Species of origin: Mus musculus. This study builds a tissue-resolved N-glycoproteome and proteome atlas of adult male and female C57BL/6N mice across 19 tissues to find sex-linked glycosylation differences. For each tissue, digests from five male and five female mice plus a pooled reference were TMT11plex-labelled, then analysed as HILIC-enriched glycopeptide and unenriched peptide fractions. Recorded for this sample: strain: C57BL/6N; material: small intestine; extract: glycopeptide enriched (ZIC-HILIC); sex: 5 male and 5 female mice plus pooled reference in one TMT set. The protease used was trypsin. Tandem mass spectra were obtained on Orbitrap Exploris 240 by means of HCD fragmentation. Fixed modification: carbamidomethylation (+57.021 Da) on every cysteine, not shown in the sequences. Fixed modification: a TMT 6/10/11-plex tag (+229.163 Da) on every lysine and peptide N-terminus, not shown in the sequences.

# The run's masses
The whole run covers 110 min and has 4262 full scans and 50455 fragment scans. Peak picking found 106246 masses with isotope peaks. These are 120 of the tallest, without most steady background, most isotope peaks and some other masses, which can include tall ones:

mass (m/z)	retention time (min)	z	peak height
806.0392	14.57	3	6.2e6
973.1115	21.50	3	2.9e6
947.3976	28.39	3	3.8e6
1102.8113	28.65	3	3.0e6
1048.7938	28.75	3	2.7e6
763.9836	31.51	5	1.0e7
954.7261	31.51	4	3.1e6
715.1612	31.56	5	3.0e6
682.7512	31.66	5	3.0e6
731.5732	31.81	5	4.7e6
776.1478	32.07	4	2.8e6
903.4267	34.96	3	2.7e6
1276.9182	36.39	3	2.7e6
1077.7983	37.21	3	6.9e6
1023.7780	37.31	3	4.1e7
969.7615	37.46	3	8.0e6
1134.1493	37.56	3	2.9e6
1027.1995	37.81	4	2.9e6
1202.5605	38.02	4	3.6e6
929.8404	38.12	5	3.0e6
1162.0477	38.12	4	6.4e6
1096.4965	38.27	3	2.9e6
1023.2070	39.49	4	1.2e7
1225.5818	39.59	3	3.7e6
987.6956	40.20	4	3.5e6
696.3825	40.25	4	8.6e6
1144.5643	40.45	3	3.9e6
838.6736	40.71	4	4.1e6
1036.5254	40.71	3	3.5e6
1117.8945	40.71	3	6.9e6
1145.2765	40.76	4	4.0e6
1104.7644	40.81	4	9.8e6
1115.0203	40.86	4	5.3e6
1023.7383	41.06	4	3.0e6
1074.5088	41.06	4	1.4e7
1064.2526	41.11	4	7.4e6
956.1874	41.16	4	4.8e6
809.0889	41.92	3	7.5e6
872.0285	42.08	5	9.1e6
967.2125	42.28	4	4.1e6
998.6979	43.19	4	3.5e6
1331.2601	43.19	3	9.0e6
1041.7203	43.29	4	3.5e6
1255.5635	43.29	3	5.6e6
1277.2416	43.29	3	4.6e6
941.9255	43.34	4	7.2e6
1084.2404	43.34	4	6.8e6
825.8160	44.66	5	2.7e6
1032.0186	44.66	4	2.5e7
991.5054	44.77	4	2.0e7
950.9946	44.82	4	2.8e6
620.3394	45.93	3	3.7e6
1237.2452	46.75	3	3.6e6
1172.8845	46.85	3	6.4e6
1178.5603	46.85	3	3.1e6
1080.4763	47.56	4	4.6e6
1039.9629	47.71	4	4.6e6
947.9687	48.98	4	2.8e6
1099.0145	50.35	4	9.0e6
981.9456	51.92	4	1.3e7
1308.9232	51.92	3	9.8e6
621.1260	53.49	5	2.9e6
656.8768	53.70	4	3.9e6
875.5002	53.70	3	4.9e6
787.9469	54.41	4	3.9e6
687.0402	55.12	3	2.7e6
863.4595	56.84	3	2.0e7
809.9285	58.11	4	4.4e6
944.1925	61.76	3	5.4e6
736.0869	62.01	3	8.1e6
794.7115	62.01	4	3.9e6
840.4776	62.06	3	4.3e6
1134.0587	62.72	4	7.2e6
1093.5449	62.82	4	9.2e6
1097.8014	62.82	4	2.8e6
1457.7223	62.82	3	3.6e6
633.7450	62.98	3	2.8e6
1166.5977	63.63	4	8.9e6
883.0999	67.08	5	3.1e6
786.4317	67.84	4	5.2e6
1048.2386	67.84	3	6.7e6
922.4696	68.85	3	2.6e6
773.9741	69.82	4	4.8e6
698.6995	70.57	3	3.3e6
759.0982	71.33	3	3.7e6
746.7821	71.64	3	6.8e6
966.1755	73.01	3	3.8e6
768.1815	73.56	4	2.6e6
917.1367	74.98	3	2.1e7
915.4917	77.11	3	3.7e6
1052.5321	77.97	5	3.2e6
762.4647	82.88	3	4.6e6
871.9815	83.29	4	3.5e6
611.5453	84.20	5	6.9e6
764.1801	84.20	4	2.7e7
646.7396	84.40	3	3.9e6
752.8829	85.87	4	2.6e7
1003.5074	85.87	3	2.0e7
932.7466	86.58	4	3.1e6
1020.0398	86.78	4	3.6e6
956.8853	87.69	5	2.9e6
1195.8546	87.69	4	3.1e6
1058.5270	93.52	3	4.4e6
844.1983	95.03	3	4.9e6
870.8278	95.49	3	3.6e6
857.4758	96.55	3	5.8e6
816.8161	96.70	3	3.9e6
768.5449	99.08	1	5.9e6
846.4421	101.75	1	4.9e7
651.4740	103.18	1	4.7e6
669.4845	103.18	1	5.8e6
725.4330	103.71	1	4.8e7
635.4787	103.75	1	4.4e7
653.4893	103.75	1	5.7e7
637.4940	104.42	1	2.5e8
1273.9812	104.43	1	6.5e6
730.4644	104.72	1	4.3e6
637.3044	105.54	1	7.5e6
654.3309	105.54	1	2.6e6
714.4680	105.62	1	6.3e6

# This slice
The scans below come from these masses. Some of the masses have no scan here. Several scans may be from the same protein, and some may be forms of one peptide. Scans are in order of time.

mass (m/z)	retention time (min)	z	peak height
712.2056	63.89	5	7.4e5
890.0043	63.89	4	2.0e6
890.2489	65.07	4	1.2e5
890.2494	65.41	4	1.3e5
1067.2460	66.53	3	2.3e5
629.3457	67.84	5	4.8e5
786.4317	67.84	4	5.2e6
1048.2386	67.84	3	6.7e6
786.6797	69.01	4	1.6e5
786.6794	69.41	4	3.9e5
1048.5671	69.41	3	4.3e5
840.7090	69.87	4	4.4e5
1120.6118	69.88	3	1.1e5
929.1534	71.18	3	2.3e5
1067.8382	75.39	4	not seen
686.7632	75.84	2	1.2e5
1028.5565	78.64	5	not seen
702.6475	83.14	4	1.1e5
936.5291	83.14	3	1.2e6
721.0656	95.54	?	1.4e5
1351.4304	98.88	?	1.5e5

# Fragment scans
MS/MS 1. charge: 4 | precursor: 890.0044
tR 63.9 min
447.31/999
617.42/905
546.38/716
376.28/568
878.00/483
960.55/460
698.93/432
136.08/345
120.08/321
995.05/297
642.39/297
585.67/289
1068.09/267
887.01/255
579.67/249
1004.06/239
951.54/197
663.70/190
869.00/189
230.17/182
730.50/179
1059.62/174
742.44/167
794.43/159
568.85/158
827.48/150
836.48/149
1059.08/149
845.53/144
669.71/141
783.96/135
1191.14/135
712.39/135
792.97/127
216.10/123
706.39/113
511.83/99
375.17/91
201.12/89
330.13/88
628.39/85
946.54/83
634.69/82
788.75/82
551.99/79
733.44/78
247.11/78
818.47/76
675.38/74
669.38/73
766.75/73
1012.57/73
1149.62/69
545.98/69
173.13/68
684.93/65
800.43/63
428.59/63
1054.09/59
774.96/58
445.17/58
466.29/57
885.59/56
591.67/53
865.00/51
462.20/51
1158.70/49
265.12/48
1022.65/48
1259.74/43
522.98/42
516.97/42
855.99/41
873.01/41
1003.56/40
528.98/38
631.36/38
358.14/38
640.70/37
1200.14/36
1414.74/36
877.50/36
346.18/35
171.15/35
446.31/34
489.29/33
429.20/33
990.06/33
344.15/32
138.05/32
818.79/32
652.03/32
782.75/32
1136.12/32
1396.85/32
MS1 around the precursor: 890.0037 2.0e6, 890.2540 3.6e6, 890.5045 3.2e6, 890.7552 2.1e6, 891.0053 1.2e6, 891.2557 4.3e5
Suggested sequence: GKQIHNFISTSTFSQYTVVDDIAVAK, 99%
Marked peaks:
120.08 → Imm-F
136.08 → Imm-Y
173.13 → internal IS-CO
201.12 → internal IS
216.10 → internal SQ
230.17 → intact tag
247.11 → internal YT-H2O
265.12 → internal YT
330.13 → internal VDD
344.15 → internal DDI
376.28 → y1
428.59 → b7+++
429.20 → internal VVDD
447.31 → y2
466.29 → b8+++
511.83 → b5++
528.98 → b10+++
546.38 → y3
568.85 → b6++
591.67 → b12+++
617.42 → y4
640.70 → b13+++
642.39 → b7++
669.71 → b14+++
698.93 → b8++
712.39 → b15+++
730.50 → y5
733.44 → b9-H2O++
742.44 → b9++
766.75 → b16+++
783.96 → b10-H2O++
792.97 → b10++
800.43 → b17+++
827.48 → b11-H2O++
836.48 → b11++
845.53 → y6
878.00 → b12-H2O++
885.59 → b4
887.01 → b12++
951.54 → b13-H2O++
960.55 → y7
995.05 → b14-H2O++
1004.06 → b14++
1022.65 → b5
1059.08 → b15-H2O++
1059.62 → y8
1068.09 → b15++
1149.62 → b16++
1158.70 → y9
1191.14 → b17-H2O++
1200.14 → b17++
1259.74 → y10
1396.85 → b8

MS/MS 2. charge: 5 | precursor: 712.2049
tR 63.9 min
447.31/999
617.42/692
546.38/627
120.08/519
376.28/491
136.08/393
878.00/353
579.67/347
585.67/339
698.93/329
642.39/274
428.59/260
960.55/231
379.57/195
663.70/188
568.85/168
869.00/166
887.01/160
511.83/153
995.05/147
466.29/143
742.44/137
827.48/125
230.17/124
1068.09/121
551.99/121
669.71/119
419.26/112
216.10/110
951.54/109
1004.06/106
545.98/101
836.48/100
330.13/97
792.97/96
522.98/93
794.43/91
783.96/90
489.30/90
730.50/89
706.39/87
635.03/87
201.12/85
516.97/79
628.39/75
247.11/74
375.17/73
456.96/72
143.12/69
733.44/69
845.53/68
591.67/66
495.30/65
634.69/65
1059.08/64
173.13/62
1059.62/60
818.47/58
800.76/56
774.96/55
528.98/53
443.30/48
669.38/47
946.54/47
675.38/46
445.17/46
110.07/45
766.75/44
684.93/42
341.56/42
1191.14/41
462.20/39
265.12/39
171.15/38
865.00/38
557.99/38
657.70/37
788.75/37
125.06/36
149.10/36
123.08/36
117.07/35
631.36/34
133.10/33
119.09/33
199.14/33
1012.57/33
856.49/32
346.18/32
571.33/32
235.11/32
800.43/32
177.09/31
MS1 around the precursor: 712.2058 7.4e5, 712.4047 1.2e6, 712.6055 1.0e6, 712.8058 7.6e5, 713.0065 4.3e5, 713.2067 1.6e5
The same neutral mass as scan 1, in a different charge state and at about the same time. Recurring here: that scan's y1, y2, y3, y4, y5, y6, y7 and y8.
Suggested sequence: GKQIHNFISTSTFSQYTVVDDIAVAK, 99%
Marked peaks:
110.07 → Imm-H
120.08 → Imm-F
136.08 → Imm-Y
171.15 → internal VV-CO
173.13 → internal IS-CO
199.14 → internal VV
201.12 → internal IS
216.10 → internal SQ
230.17 → intact tag
235.11 → internal FS
247.11 → internal YT-H2O
265.12 → internal YT
330.13 → internal VDD
341.56 → b5+++
376.28 → y1
379.57 → b6+++
428.59 → b7+++
443.30 → b4++
447.31 → y2
466.29 → b8+++
495.30 → b9+++
511.83 → b5++
528.98 → b10+++
546.38 → y3
557.99 → b11+++
568.85 → b6++
591.67 → b12+++
617.42 → y4
642.39 → b7++
669.71 → b14+++
698.93 → b8++
730.50 → y5
733.44 → b9-H2O++
742.44 → b9++
766.75 → b16+++
783.96 → b10-H2O++
792.97 → b10++
800.43 → b17+++
800.76 → b17+++ iso1
827.48 → b11-H2O++
836.48 → b11++
845.53 → y6
878.00 → b12-H2O++
887.01 → b12++
951.54 → b13-H2O++
960.55 → y7
995.05 → b14-H2O++
1004.06 → b14++
1059.08 → b15-H2O++
1059.62 → y8
1068.09 → b15++
1191.14 → b17-H2O++

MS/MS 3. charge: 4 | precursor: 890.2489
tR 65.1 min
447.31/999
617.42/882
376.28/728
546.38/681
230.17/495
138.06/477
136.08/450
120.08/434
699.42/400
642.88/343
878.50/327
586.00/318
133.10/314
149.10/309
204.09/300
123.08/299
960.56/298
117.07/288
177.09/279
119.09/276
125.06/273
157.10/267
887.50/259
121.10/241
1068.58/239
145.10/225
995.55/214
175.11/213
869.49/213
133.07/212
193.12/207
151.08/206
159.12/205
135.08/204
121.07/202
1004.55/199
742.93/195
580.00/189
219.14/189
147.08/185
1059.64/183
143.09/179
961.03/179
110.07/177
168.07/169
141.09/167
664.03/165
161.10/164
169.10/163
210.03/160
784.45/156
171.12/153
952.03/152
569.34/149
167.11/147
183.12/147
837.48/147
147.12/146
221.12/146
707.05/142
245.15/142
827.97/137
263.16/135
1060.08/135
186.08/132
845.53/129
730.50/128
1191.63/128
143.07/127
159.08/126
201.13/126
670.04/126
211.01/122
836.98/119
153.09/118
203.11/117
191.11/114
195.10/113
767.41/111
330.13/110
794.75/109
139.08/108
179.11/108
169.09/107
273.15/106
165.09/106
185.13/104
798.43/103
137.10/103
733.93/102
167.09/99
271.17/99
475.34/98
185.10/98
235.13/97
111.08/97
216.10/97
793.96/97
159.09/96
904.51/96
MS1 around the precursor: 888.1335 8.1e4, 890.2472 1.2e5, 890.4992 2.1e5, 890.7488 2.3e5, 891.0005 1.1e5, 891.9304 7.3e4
Relative to scan 1, the neutral mass is about 0.98 Da heavier. Shared peaks include scan 1's y1, y2, y3, y4, y5, y6 and y7. Shifted by that mass, divided by the ion's charge: that scan's b6++ to 569.34, b7++ to 642.88, b8++ to 699.42, b9++ to 742.93, b11++ to 836.98.
Suggested sequence: GKQIHN[Deamidated]FISTSTFSQYTVVDDIAVAK, 60% / GKQ[Deamidated]IHNFISTSTFSQYTVVDDIAVAK, 35%
The site of the modification is ambiguous.
Marked peaks, taking the likeliest candidate:
110.07 → Imm-H
120.08 → Imm-F
136.08 → Imm-Y
216.10 → internal SQ
230.17 → intact tag
330.13 → internal VDD
376.28 → y1
447.31 → y2
546.38 → y3
569.34 → b6++
617.42 → y4
642.88 → b7++
670.04 → b14+++
699.42 → b8++
730.50 → y5
733.93 → b9-H2O++
742.93 → b9++
784.45 → b10-H2O++
827.97 → b11-H2O++
836.98 → b11++
837.48 → b11++ iso1
845.53 → y6
878.50 → b12-H2O++
887.50 → b12++
952.03 → b13-H2O++
960.56 → y7
961.03 → b13++
995.55 → b14-H2O++
1004.55 → b14++
1068.58 → b15++
1191.63 → b17-H2O++

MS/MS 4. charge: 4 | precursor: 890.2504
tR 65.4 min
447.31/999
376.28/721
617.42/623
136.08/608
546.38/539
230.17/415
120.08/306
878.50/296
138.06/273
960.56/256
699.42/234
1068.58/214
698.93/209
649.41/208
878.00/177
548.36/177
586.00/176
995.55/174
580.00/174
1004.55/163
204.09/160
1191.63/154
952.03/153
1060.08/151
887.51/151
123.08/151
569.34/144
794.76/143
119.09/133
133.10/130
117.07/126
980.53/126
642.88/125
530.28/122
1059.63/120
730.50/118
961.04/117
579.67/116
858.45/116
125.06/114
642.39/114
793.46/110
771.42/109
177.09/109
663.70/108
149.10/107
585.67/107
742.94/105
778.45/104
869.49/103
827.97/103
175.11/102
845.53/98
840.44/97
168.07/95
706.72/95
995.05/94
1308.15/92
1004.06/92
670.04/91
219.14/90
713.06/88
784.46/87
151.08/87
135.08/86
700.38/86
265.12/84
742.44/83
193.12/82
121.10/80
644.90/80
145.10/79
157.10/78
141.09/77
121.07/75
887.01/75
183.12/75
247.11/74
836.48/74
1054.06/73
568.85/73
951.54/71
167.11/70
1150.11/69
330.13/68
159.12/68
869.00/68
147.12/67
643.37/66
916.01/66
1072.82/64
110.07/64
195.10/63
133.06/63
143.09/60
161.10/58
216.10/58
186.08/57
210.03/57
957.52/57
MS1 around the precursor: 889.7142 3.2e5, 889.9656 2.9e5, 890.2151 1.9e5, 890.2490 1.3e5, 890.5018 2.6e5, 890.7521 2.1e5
Against scan 1, this peptide measures about 0.98 Da heavier. Shared peaks include scan 1's y1, y2, y3, y4, y5, y6, y7 and y8. Shifted by that mass, divided by the ion's charge: that scan's b6++ to 569.34, b7++ to 642.88, b8++ to 699.42, b9++ to 742.94, b10++ to 793.46.
Suggested sequence: GKQIHN[Deamidated]FISTSTFSQYTVVDDIAVAK, 60% / GKQ[Deamidated]IHNFISTSTFSQYTVVDDIAVAK, 35%
The site of the modification is ambiguous.
Marked peaks, taking the likeliest candidate:
110.07 → Imm-H
120.08 → Imm-F
136.08 → Imm-Y
216.10 → internal SQ
230.17 → intact tag
247.11 → internal YT-H2O
265.12 → internal YT
330.13 → internal VDD
376.28 → y1
447.31 → y2
546.38 → y3
569.34 → b6++
617.42 → y4
642.88 → b7++
670.04 → b14+++
699.42 → b8++
730.50 → y5
742.94 → b9++
784.46 → b10-H2O++
793.46 → b10++
827.97 → b11-H2O++
845.53 → y6
878.50 → b12-H2O++
887.51 → b12++
952.03 → b13-H2O++
960.56 → y7
961.04 → b13++
995.55 → b14-H2O++
1004.55 → b14++
1059.63 → y8
1060.08 → b15-NH3++
1068.58 → b15++
1150.11 → b16++
1191.63 → b17-H2O++

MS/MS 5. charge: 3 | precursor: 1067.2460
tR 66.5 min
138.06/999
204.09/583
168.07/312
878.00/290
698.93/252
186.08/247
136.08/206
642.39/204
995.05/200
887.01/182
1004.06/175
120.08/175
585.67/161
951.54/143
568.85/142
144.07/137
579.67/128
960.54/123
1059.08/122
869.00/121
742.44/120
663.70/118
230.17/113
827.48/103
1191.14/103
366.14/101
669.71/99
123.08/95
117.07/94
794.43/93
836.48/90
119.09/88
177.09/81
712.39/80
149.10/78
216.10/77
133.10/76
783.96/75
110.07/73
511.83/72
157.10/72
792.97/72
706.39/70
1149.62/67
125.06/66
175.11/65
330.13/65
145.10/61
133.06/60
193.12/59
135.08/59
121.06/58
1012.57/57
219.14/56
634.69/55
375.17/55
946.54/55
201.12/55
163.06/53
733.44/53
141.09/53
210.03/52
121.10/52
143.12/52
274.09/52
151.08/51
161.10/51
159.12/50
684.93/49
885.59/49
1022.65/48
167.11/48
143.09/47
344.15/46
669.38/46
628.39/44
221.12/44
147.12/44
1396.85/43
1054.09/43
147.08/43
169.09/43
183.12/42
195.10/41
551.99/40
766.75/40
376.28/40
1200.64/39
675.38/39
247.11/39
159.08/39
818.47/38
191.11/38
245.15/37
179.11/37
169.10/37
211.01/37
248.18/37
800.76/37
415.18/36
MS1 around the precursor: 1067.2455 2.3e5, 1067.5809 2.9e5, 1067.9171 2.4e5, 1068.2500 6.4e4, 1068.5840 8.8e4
Against scan 2, this peptide measures about 357.27 Da lighter. Shared peaks include that scan's b6++, b7++, b8++, b9++, b10++, b11++, b12++ and b14++.
Suggested sequence: GKQIHNFISTSTFSQYTVVDDIAVA, 99%
Marked peaks:
110.07 → Imm-H
120.08 → Imm-F
136.08 → Imm-Y
230.17 → intact tag
330.13 → internal VDD
344.15 → internal DDI
415.18 → internal DDIA
511.83 → b5++
568.85 → b6++
642.39 → b7++
698.93 → b8++
733.44 → b9-H2O++
742.44 → b9++
783.96 → b10-H2O++
792.97 → b10++
827.48 → b11-H2O++
836.48 → b11++
878.00 → b12-H2O++
885.59 → b4
887.01 → b12++
951.54 → b13-H2O++
960.54 → b13++
995.05 → b14-H2O++
1004.06 → b14++
1022.65 → b5
1059.08 → b15-H2O++
1149.62 → b16++
1191.14 → b17-H2O++
1396.85 → b8

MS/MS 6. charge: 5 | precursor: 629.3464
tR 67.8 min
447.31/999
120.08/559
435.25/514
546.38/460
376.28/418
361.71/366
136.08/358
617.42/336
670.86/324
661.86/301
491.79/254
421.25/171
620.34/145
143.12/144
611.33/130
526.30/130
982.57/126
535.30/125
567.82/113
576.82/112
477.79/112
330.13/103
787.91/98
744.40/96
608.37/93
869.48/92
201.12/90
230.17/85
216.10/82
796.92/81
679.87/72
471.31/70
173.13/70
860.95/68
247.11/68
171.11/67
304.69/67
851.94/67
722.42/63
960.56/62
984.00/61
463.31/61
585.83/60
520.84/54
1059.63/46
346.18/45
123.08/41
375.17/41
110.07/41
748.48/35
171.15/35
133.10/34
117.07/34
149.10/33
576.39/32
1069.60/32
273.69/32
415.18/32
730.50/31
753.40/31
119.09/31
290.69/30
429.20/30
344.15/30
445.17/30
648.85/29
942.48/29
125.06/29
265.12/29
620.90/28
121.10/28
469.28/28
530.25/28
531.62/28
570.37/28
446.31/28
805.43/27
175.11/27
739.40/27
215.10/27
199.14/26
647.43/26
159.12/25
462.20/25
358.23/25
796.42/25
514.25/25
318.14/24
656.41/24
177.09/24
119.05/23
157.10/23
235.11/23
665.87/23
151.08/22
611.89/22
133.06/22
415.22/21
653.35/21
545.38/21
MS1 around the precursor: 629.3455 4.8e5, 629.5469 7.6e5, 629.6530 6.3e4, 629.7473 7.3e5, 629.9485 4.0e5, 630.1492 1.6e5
Relative to scan 2, the neutral mass is about 414.29 Da lighter. The peaks in common include that scan's y1, y2, y3, y4, y5, y7 and y8. Moved by the same mass, divided by the ion's charge: that scan's b5++ to 304.69 (b3++ here), b6++ to 361.71 (b4++ here), b7++ to 435.25 (b5++ here), b8++ to 491.79 (b6++ here), b9++ to 535.30 (b7++ here).
Suggested sequence: QIHNFISTSTFSQYTVVDDIAVAK, 99%
Marked peaks:
110.07 → Imm-H
120.08 → Imm-F
136.08 → Imm-Y
143.12 → internal AV-CO
171.11 → internal AV
171.15 → internal VV-CO
173.13 → internal IS-CO
199.14 → internal VV
201.12 → internal IS
215.10 → internal VD
216.10 → internal SQ
230.17 → intact tag
235.11 → internal FS
247.11 → internal YT-H2O
265.12 → internal YT
273.69 → y3++
304.69 → b3++
330.13 → internal VDD
344.15 → internal DDI
358.23 → b1
361.71 → b4++
376.28 → y1
415.18 → internal DDIA
415.22 → internal TVVD
429.20 → internal VVDD
435.25 → b5++
447.31 → y2
471.31 → b2
491.79 → b6++
526.30 → b7-H2O++
535.30 → b7++
546.38 → y3
576.82 → b8-H2O++
585.83 → b8++
608.37 → b3
617.42 → y4
620.34 → b9-H2O++
670.86 → b10-H2O++
679.87 → b10++
722.42 → b4
730.50 → y5
744.40 → b11-H2O++
753.40 → b11++
787.91 → b12-H2O++
796.92 → b12++
851.94 → b13-H2O++
860.95 → b13++
869.48 → b5
942.48 → b14++
960.56 → y7
982.57 → b6
984.00 → b15-H2O++
1059.63 → y8
1069.60 → b7

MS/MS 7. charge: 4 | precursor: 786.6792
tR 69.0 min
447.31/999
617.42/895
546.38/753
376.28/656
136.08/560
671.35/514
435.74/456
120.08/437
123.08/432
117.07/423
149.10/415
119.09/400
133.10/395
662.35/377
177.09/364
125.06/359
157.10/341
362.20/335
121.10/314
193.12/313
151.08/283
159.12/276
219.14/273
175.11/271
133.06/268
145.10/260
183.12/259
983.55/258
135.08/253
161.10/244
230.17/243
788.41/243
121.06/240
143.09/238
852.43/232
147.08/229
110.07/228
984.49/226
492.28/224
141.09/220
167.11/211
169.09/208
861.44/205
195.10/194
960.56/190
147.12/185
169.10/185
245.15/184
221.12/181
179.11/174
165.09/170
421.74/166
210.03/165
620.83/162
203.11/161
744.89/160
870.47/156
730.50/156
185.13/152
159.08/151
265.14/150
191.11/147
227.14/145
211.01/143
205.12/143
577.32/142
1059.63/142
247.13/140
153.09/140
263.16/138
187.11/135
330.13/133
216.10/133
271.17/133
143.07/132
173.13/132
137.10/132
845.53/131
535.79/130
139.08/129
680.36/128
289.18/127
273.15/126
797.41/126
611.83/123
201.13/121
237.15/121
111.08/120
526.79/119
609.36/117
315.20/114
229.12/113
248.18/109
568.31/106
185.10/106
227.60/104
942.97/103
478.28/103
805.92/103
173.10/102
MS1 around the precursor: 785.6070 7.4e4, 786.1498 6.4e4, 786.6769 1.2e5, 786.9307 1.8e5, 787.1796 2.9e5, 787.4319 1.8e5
Relative to scan 6, this peptide measures about 0.99 Da heavier. The peaks in common include that scan's y1, y2, y3, y4, y5, y7 and y8. Shifted by that mass, divided by the ion's charge: scan 6's b3 to 609.36, b4++ to 362.20, b5 to 870.47, b5++ to 435.74, b6 to 983.55.
Suggested sequence: Q[Deamidated]IHNFISTSTFSQYTVVDDIAVAK, 95%
Marked peaks:
110.07 → Imm-H
120.08 → Imm-F
136.08 → Imm-Y
230.17 → intact tag
330.13 → internal VDD
362.20 → b4++
376.28 → y1
435.74 → b5++
447.31 → y2
492.28 → b6++
526.79 → b7-H2O++
535.79 → b7++
546.38 → y3
577.32 → b8-H2O++
609.36 → b3
617.42 → y4
620.83 → b9-H2O++
671.35 → b10-H2O++
680.36 → b10++
730.50 → y5
744.89 → b11-H2O++
788.41 → b12-H2O++
797.41 → b12++
845.53 → y6
852.43 → b13-H2O++
861.44 → b13++
870.47 → b5
942.97 → b14++
960.56 → y7
983.55 → b6
984.49 → b15-H2O++
1059.63 → y8

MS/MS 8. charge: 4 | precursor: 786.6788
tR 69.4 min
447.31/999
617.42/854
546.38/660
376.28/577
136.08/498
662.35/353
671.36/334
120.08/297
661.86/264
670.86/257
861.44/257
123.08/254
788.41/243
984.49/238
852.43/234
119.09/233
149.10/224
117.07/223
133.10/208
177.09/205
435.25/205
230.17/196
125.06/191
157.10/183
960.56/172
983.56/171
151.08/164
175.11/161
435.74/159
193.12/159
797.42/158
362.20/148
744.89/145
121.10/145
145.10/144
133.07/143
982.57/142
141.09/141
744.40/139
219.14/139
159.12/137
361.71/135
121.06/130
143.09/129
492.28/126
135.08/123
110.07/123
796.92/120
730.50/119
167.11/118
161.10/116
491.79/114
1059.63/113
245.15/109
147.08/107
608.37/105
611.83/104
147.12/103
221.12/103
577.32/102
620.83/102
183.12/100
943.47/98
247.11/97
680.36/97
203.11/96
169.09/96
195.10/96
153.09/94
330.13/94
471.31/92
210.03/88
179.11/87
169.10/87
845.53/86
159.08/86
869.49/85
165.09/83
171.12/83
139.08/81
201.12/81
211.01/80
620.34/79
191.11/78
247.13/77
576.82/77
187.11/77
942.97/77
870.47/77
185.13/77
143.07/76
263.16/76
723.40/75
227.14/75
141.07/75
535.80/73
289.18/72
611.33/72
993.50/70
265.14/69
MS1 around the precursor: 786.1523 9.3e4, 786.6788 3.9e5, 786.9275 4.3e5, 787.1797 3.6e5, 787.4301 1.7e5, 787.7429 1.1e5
The same precursor as scan 7 and at about the same time. A modification may sit on another residue here, which would move the fragments between the two sites. Shared peaks include scan 7's y1, y2, y3, y4, y5, y6, y7 and y8.
Suggested sequence: QIHN[Deamidated]FISTSTFSQYTVVDDIAVAK, 90%
Marked peaks:
110.07 → Imm-H
120.08 → Imm-F
136.08 → Imm-Y
201.12 → internal IS
230.17 → intact tag
330.13 → internal VDD
362.20 → b4++
376.28 → y1
435.74 → b5++
447.31 → y2
471.31 → b2
492.28 → b6++
535.80 → b7++
546.38 → y3
577.32 → b8-H2O++
608.37 → b3
617.42 → y4
620.83 → b9-H2O++
671.36 → b10-H2O++
680.36 → b10++
723.40 → b4
730.50 → y5
744.89 → b11-H2O++
788.41 → b12-H2O++
797.42 → b12++
845.53 → y6
852.43 → b13-H2O++
861.44 → b13++
870.47 → b5
942.97 → b14++
943.47 → b14++ iso1
960.56 → y7
983.56 → b6
984.49 → b15-H2O++
993.50 → b15++
1059.63 → y8

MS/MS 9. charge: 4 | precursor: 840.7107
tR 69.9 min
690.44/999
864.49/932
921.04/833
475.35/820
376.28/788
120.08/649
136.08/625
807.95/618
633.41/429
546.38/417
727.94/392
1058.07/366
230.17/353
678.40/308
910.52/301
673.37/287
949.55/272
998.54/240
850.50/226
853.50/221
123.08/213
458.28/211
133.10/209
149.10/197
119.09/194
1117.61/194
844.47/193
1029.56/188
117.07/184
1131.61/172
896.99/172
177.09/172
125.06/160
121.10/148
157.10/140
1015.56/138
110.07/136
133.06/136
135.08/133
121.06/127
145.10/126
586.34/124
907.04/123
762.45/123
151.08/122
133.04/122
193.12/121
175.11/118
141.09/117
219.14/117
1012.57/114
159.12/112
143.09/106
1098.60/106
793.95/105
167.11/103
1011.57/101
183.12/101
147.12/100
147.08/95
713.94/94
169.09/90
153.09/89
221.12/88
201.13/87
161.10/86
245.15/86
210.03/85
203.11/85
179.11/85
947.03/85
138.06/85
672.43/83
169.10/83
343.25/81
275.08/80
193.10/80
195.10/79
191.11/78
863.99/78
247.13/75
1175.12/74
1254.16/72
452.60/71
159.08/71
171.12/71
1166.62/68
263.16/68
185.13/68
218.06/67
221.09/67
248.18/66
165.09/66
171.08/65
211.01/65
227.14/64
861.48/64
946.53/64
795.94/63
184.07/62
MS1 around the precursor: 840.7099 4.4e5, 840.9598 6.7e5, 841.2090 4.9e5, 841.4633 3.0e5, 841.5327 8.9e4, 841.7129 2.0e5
Suggested sequence: IDGASPLDKVCLIGCGFSTGYGSAVK, 99%
Marked peaks:
120.08 → Imm-F
133.04 → Imm-C(cam)
136.08 → Imm-Y
193.10 → internal GY-CO
218.06 → internal GC
221.09 → internal GY
230.17 → intact tag
275.08 → internal GCG
343.25 → b1
376.28 → y1
458.28 → b2
475.35 → y2
546.38 → y3
586.34 → b4
633.41 → y4
672.43 → y5-H2O
673.37 → b5
678.40 → b9++
690.44 → y5
727.94 → b10++
807.95 → b11++
853.50 → y6
864.49 → b12++
910.52 → y7
921.04 → b13++
949.55 → b14++
998.54 → b8
1011.57 → y8
1012.57 → y8 iso1
1029.56 → b15++
1058.07 → b16++
1098.60 → y9
1131.61 → b17++
1166.62 → b18-NH3++
1175.12 → b18++
1254.16 → b20++

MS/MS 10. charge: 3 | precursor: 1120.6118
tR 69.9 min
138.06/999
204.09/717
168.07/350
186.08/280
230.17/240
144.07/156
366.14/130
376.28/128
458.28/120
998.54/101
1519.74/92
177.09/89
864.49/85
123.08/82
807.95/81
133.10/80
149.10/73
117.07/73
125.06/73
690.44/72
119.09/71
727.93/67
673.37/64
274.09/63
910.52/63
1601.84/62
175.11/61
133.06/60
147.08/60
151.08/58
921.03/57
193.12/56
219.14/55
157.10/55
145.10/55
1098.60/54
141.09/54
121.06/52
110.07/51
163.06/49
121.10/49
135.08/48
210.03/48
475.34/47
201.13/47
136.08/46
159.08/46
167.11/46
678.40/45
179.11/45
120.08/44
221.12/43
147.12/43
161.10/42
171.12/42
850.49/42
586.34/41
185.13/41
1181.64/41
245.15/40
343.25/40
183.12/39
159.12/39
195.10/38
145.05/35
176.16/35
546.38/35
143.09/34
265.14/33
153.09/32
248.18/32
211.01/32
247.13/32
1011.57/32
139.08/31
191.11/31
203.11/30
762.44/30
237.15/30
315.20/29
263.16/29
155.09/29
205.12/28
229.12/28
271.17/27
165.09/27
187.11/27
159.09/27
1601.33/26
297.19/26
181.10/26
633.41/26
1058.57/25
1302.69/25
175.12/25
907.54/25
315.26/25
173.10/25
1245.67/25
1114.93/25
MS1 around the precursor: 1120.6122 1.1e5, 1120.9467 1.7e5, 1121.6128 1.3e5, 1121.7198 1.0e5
Same neutral mass as scan 9, at another charge and at about the same time. The peaks in common include scan 9's y1, y2, y3, y4, y5, y7, y8 and y9.
Suggested sequence: IDGASPLDKVCLIGCGFSTGYGSAVK, 99%
Marked peaks:
120.08 → Imm-F
136.08 → Imm-Y
230.17 → intact tag
315.26 → a1
343.25 → b1
376.28 → y1
458.28 → b2
475.34 → y2
546.38 → y3
586.34 → b4
633.41 → y4
673.37 → b5
678.40 → b9++
690.44 → y5
727.93 → b10++
807.95 → b11++
864.49 → b12++
910.52 → y7
921.03 → b13++
998.54 → b8
1011.57 → y8
1098.60 → y9
1114.93 → p-NH3+++
1181.64 → y18++
1245.67 → y10
1302.69 → y11
1519.74 → y13

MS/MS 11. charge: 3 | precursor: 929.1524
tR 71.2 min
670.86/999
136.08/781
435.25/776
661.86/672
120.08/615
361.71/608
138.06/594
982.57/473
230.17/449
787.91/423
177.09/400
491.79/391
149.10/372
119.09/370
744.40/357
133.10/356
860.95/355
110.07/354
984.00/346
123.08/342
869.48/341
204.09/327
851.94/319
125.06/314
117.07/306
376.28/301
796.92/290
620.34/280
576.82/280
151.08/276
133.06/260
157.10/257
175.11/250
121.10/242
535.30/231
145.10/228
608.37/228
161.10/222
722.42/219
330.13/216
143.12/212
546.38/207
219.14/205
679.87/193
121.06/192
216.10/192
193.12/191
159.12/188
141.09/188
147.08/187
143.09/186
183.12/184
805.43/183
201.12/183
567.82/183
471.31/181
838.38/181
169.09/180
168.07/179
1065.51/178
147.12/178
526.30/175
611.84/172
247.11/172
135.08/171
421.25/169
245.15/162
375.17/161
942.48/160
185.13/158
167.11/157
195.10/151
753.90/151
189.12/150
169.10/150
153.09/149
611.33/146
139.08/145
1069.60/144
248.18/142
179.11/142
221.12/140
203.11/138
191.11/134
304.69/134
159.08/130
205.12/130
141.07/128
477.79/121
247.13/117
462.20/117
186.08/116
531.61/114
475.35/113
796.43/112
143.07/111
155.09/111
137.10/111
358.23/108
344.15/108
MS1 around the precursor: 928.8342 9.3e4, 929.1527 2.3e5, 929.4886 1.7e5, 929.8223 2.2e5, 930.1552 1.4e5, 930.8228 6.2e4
Against scan 6, this peptide measures about 357.26 Da lighter. Recurring here: that scan's b6, b6++, b7, b7++, b10++, b12++, b13++ and b14++. Moved by the same mass: scan 6's y3 to 189.12 (y2 here).
Suggested sequence: QIHNFISTSTFSQYTVVDDIAVA, 99%
Marked peaks:
110.07 → Imm-H
120.08 → Imm-F
136.08 → Imm-Y
189.12 → y2
230.17 → intact tag
304.69 → b3++
330.13 → internal VDD
344.15 → internal DDI
358.23 → b1
361.71 → b4++
435.25 → b5++
471.31 → b2
491.79 → b6++
526.30 → b7-H2O++
535.30 → b7++
576.82 → b8-H2O++
608.37 → b3
620.34 → b9-H2O++
670.86 → b10-H2O++
679.87 → b10++
722.42 → b4
744.40 → b11-H2O++
787.91 → b12-H2O++
796.92 → b12++
851.94 → b13-H2O++
860.95 → b13++
869.48 → b5
942.48 → b14++
982.57 → b6
984.00 → b15-H2O++
1069.60 → b7

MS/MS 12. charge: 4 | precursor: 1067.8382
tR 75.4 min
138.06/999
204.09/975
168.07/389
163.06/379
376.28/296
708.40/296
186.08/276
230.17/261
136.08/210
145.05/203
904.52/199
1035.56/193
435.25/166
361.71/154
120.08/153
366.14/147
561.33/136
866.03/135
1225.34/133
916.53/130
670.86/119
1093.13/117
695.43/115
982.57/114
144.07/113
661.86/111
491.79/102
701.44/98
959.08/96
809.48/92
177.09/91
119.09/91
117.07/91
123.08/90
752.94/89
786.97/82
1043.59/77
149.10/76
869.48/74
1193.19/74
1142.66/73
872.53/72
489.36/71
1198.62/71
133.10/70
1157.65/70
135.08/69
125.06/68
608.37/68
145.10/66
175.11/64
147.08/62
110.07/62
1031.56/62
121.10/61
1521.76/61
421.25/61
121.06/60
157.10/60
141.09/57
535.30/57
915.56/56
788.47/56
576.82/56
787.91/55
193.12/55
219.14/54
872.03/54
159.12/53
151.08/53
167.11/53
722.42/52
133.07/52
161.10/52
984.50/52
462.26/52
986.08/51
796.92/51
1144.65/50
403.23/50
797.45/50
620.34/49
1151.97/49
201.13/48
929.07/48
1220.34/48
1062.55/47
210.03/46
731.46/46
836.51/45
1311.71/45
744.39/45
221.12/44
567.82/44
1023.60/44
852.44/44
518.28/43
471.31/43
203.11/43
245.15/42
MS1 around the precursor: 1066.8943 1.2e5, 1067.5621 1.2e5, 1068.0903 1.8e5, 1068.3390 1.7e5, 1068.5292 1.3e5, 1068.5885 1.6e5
Compared with scan 6, the neutral mass is about 1125.63 Da heavier. Shared peaks include that scan's b4++, b5, b5++, b6, b6++, b7++, b12++ and y1. Moved by the same mass, divided by the ion's charge: scan 6's y3++ to 836.51 (y12++ here).
Suggested sequence: QIHNFISTSTFSQYTVVDDIAVAKIDGASPLDK, 98%
Marked peaks:
110.07 → Imm-H
120.08 → Imm-F
136.08 → Imm-Y
230.17 → intact tag
361.71 → b4++
376.28 → y1
435.25 → b5++
471.31 → b2
491.79 → b6++
535.30 → b7++
576.82 → b8-H2O++
608.37 → b3
620.34 → b9-H2O++
670.86 → b10-H2O++
701.44 → y4
722.42 → b4
744.39 → b11-H2O++
786.97 → y11++
787.91 → b12-H2O++
788.47 → y5
796.92 → b12++
836.51 → y12++
869.48 → b5
872.03 → y13++
872.53 → y13++ iso1
916.53 → y7
982.57 → b6
984.50 → b15-NH3++
986.08 → y15++
1031.56 → y8
1043.59 → y16++
1093.13 → y17++
1142.66 → y18++
1144.65 → y9
1193.19 → y19++

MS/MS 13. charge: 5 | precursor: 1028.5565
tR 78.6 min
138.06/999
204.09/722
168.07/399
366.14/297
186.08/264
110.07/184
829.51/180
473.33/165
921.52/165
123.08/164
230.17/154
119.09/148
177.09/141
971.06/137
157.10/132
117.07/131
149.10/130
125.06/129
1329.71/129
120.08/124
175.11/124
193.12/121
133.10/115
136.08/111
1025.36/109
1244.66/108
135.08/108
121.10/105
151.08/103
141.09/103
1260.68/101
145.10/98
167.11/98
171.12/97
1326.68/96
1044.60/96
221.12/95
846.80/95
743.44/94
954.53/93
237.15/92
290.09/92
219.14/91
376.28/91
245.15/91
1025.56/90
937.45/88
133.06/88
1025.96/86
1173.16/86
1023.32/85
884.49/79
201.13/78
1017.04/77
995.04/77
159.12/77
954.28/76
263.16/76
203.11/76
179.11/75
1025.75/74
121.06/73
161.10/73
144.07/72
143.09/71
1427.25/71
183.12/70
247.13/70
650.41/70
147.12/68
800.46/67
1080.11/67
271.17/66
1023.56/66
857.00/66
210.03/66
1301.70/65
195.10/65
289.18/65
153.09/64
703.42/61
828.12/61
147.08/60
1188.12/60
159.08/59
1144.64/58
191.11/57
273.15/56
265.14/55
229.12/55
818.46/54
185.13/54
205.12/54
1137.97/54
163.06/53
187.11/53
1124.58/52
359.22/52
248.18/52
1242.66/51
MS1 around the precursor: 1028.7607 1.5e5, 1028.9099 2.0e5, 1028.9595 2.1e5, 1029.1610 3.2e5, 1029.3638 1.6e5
Suggested sequence: ALENTAIKADNIEVFAQGHGIIQVDKAYDYLIQNTSFANR, 90%
Marked peaks:
110.07 → Imm-H
120.08 → Imm-F
136.08 → Imm-Y
230.17 → intact tag
650.41 → b8++
743.44 → b10++
800.46 → b11++
846.80 → b20+++
857.00 → b12++
884.49 → b21+++
921.52 → b13++
937.45 → y8
971.06 → b14++
1017.04 → y15++
1044.60 → b15++
1080.11 → b16++
1188.12 → y18++
1244.66 → y19++
1260.68 → b20-H2O++
1326.68 → y11
1329.71 → y21++

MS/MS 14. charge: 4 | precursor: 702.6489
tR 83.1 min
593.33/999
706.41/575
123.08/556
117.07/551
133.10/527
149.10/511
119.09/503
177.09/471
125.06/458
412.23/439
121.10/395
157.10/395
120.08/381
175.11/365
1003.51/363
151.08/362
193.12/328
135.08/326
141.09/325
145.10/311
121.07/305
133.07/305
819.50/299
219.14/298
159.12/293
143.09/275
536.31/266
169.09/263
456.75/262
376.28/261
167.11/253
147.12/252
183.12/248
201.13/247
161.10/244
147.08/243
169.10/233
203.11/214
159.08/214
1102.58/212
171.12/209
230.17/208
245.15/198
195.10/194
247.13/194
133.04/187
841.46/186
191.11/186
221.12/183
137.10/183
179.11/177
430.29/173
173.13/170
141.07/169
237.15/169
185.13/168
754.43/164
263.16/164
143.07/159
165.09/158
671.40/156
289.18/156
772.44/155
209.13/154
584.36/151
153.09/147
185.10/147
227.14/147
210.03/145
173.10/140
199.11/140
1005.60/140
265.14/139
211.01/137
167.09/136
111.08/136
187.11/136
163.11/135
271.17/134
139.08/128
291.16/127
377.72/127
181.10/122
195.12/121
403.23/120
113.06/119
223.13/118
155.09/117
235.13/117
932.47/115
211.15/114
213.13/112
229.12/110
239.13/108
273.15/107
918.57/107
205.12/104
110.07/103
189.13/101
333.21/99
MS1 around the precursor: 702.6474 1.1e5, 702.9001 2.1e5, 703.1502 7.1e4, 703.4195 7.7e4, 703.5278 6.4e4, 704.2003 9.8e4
Suggested sequence: VTPGSTCAVFGLGGVGLSVIIGCK, 99%
Marked peaks:
120.08 → Imm-F
133.04 → Imm-C(cam)
230.17 → intact tag
376.28 → y1
430.29 → b2
536.31 → y2
584.36 → b4
593.33 → y3
671.40 → b5
706.41 → y4
754.43 → b6-H2O
772.44 → b6
819.50 → y5
918.57 → y6
932.47 → b7
1003.51 → b8
1005.60 → y7
1102.58 → b9

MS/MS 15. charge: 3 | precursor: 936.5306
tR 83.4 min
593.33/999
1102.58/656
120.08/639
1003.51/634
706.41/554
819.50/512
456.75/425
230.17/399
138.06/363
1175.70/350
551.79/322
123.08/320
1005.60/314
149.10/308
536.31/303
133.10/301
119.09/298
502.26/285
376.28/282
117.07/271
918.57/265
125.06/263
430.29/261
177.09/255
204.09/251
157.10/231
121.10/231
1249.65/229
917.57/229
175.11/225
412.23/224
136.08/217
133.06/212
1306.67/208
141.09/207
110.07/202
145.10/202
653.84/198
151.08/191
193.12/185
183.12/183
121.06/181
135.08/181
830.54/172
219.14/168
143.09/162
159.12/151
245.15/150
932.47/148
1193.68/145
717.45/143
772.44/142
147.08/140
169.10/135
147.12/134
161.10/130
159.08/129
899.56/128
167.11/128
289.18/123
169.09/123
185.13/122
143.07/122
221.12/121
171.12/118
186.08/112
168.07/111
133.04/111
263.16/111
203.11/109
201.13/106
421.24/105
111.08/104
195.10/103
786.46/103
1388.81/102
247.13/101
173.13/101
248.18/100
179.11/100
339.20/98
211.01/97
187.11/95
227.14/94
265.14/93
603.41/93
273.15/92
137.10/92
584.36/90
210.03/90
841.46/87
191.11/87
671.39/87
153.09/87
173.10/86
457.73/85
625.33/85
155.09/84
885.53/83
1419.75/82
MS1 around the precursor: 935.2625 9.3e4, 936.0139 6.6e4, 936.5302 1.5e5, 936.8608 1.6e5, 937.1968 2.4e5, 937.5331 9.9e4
The same neutral mass as scan 14, in a different charge state and at about the same time. The peaks in common include that scan's b9, y1, y2, y3, y4, y5, y6 and y7.
Suggested sequence: VTPGSTCAVFGLGGVGLSVIIGCK, 99%
Marked peaks:
120.08 → Imm-F
133.04 → Imm-C(cam)
230.17 → intact tag
376.28 → y1
430.29 → b2
536.31 → y2
584.36 → b4
593.33 → y3
671.39 → b5
706.41 → y4
772.44 → b6
819.50 → y5
918.57 → y6
932.47 → b7
1003.51 → b8
1005.60 → y7
1102.58 → b9
1175.70 → y9
1249.65 → b10
1306.67 → b11
1388.81 → y12
1419.75 → b12

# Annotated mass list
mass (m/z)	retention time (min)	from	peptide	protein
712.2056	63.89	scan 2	GKQIHNFISTSTFSQYTVVDDIAVAK	Adh1
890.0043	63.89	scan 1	GKQIHNFISTSTFSQYTVVDDIAVAK	Adh1
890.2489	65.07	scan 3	GKQIHN[Deamidated]FISTSTFSQYTVVDDIAVAK (site uncertain)	Adh1
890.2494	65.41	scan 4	GKQIHN[Deamidated]FISTSTFSQYTVVDDIAVAK (site uncertain)	Adh1
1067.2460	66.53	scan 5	GKQIHNFISTSTFSQYTVVDDIAVA	Adh1
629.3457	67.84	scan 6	QIHNFISTSTFSQYTVVDDIAVAK	Adh1
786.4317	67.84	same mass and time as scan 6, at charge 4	QIHNFISTSTFSQYTVVDDIAVAK	Adh1
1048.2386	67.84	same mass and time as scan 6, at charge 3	QIHNFISTSTFSQYTVVDDIAVAK	Adh1
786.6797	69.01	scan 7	Q[Deamidated]IHNFISTSTFSQYTVVDDIAVAK	Adh1
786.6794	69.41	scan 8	QIHN[Deamidated]FISTSTFSQYTVVDDIAVAK	Adh1
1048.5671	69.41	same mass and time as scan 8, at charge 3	QIHN[Deamidated]FISTSTFSQYTVVDDIAVAK	Adh1
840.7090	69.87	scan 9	IDGASPLDKVCLIGCGFSTGYGSAVK	Adh1
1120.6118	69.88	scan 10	IDGASPLDKVCLIGCGFSTGYGSAVK	Adh1
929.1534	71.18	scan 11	QIHNFISTSTFSQYTVVDDIAVA	Adh1
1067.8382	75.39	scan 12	QIHNFISTSTFSQYTVVDDIAVAKIDGASPLDK	Adh1
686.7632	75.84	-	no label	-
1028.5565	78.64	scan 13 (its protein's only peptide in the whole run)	ALENTAIKADNIEVFAQGHGIIQVDKAYDYLIQNTSFANR	Tpp2 (rests on one peptide)
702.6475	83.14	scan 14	VTPGSTCAVFGLGGVGLSVIIGCK	Adh1
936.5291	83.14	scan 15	VTPGSTCAVFGLGGVGLSVIIGCK	Adh1
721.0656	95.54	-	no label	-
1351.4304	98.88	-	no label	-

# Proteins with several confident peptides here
- Scans 1, 2, 3, 4, 5, 6, 7, 8, 9, 10, 11, 12, 14 and 15: 7 peptides of Alcohol dehydrogenase 1 (Adh1, P00329). These scans cover residues 135-186 and 190-213 of its 375 residues.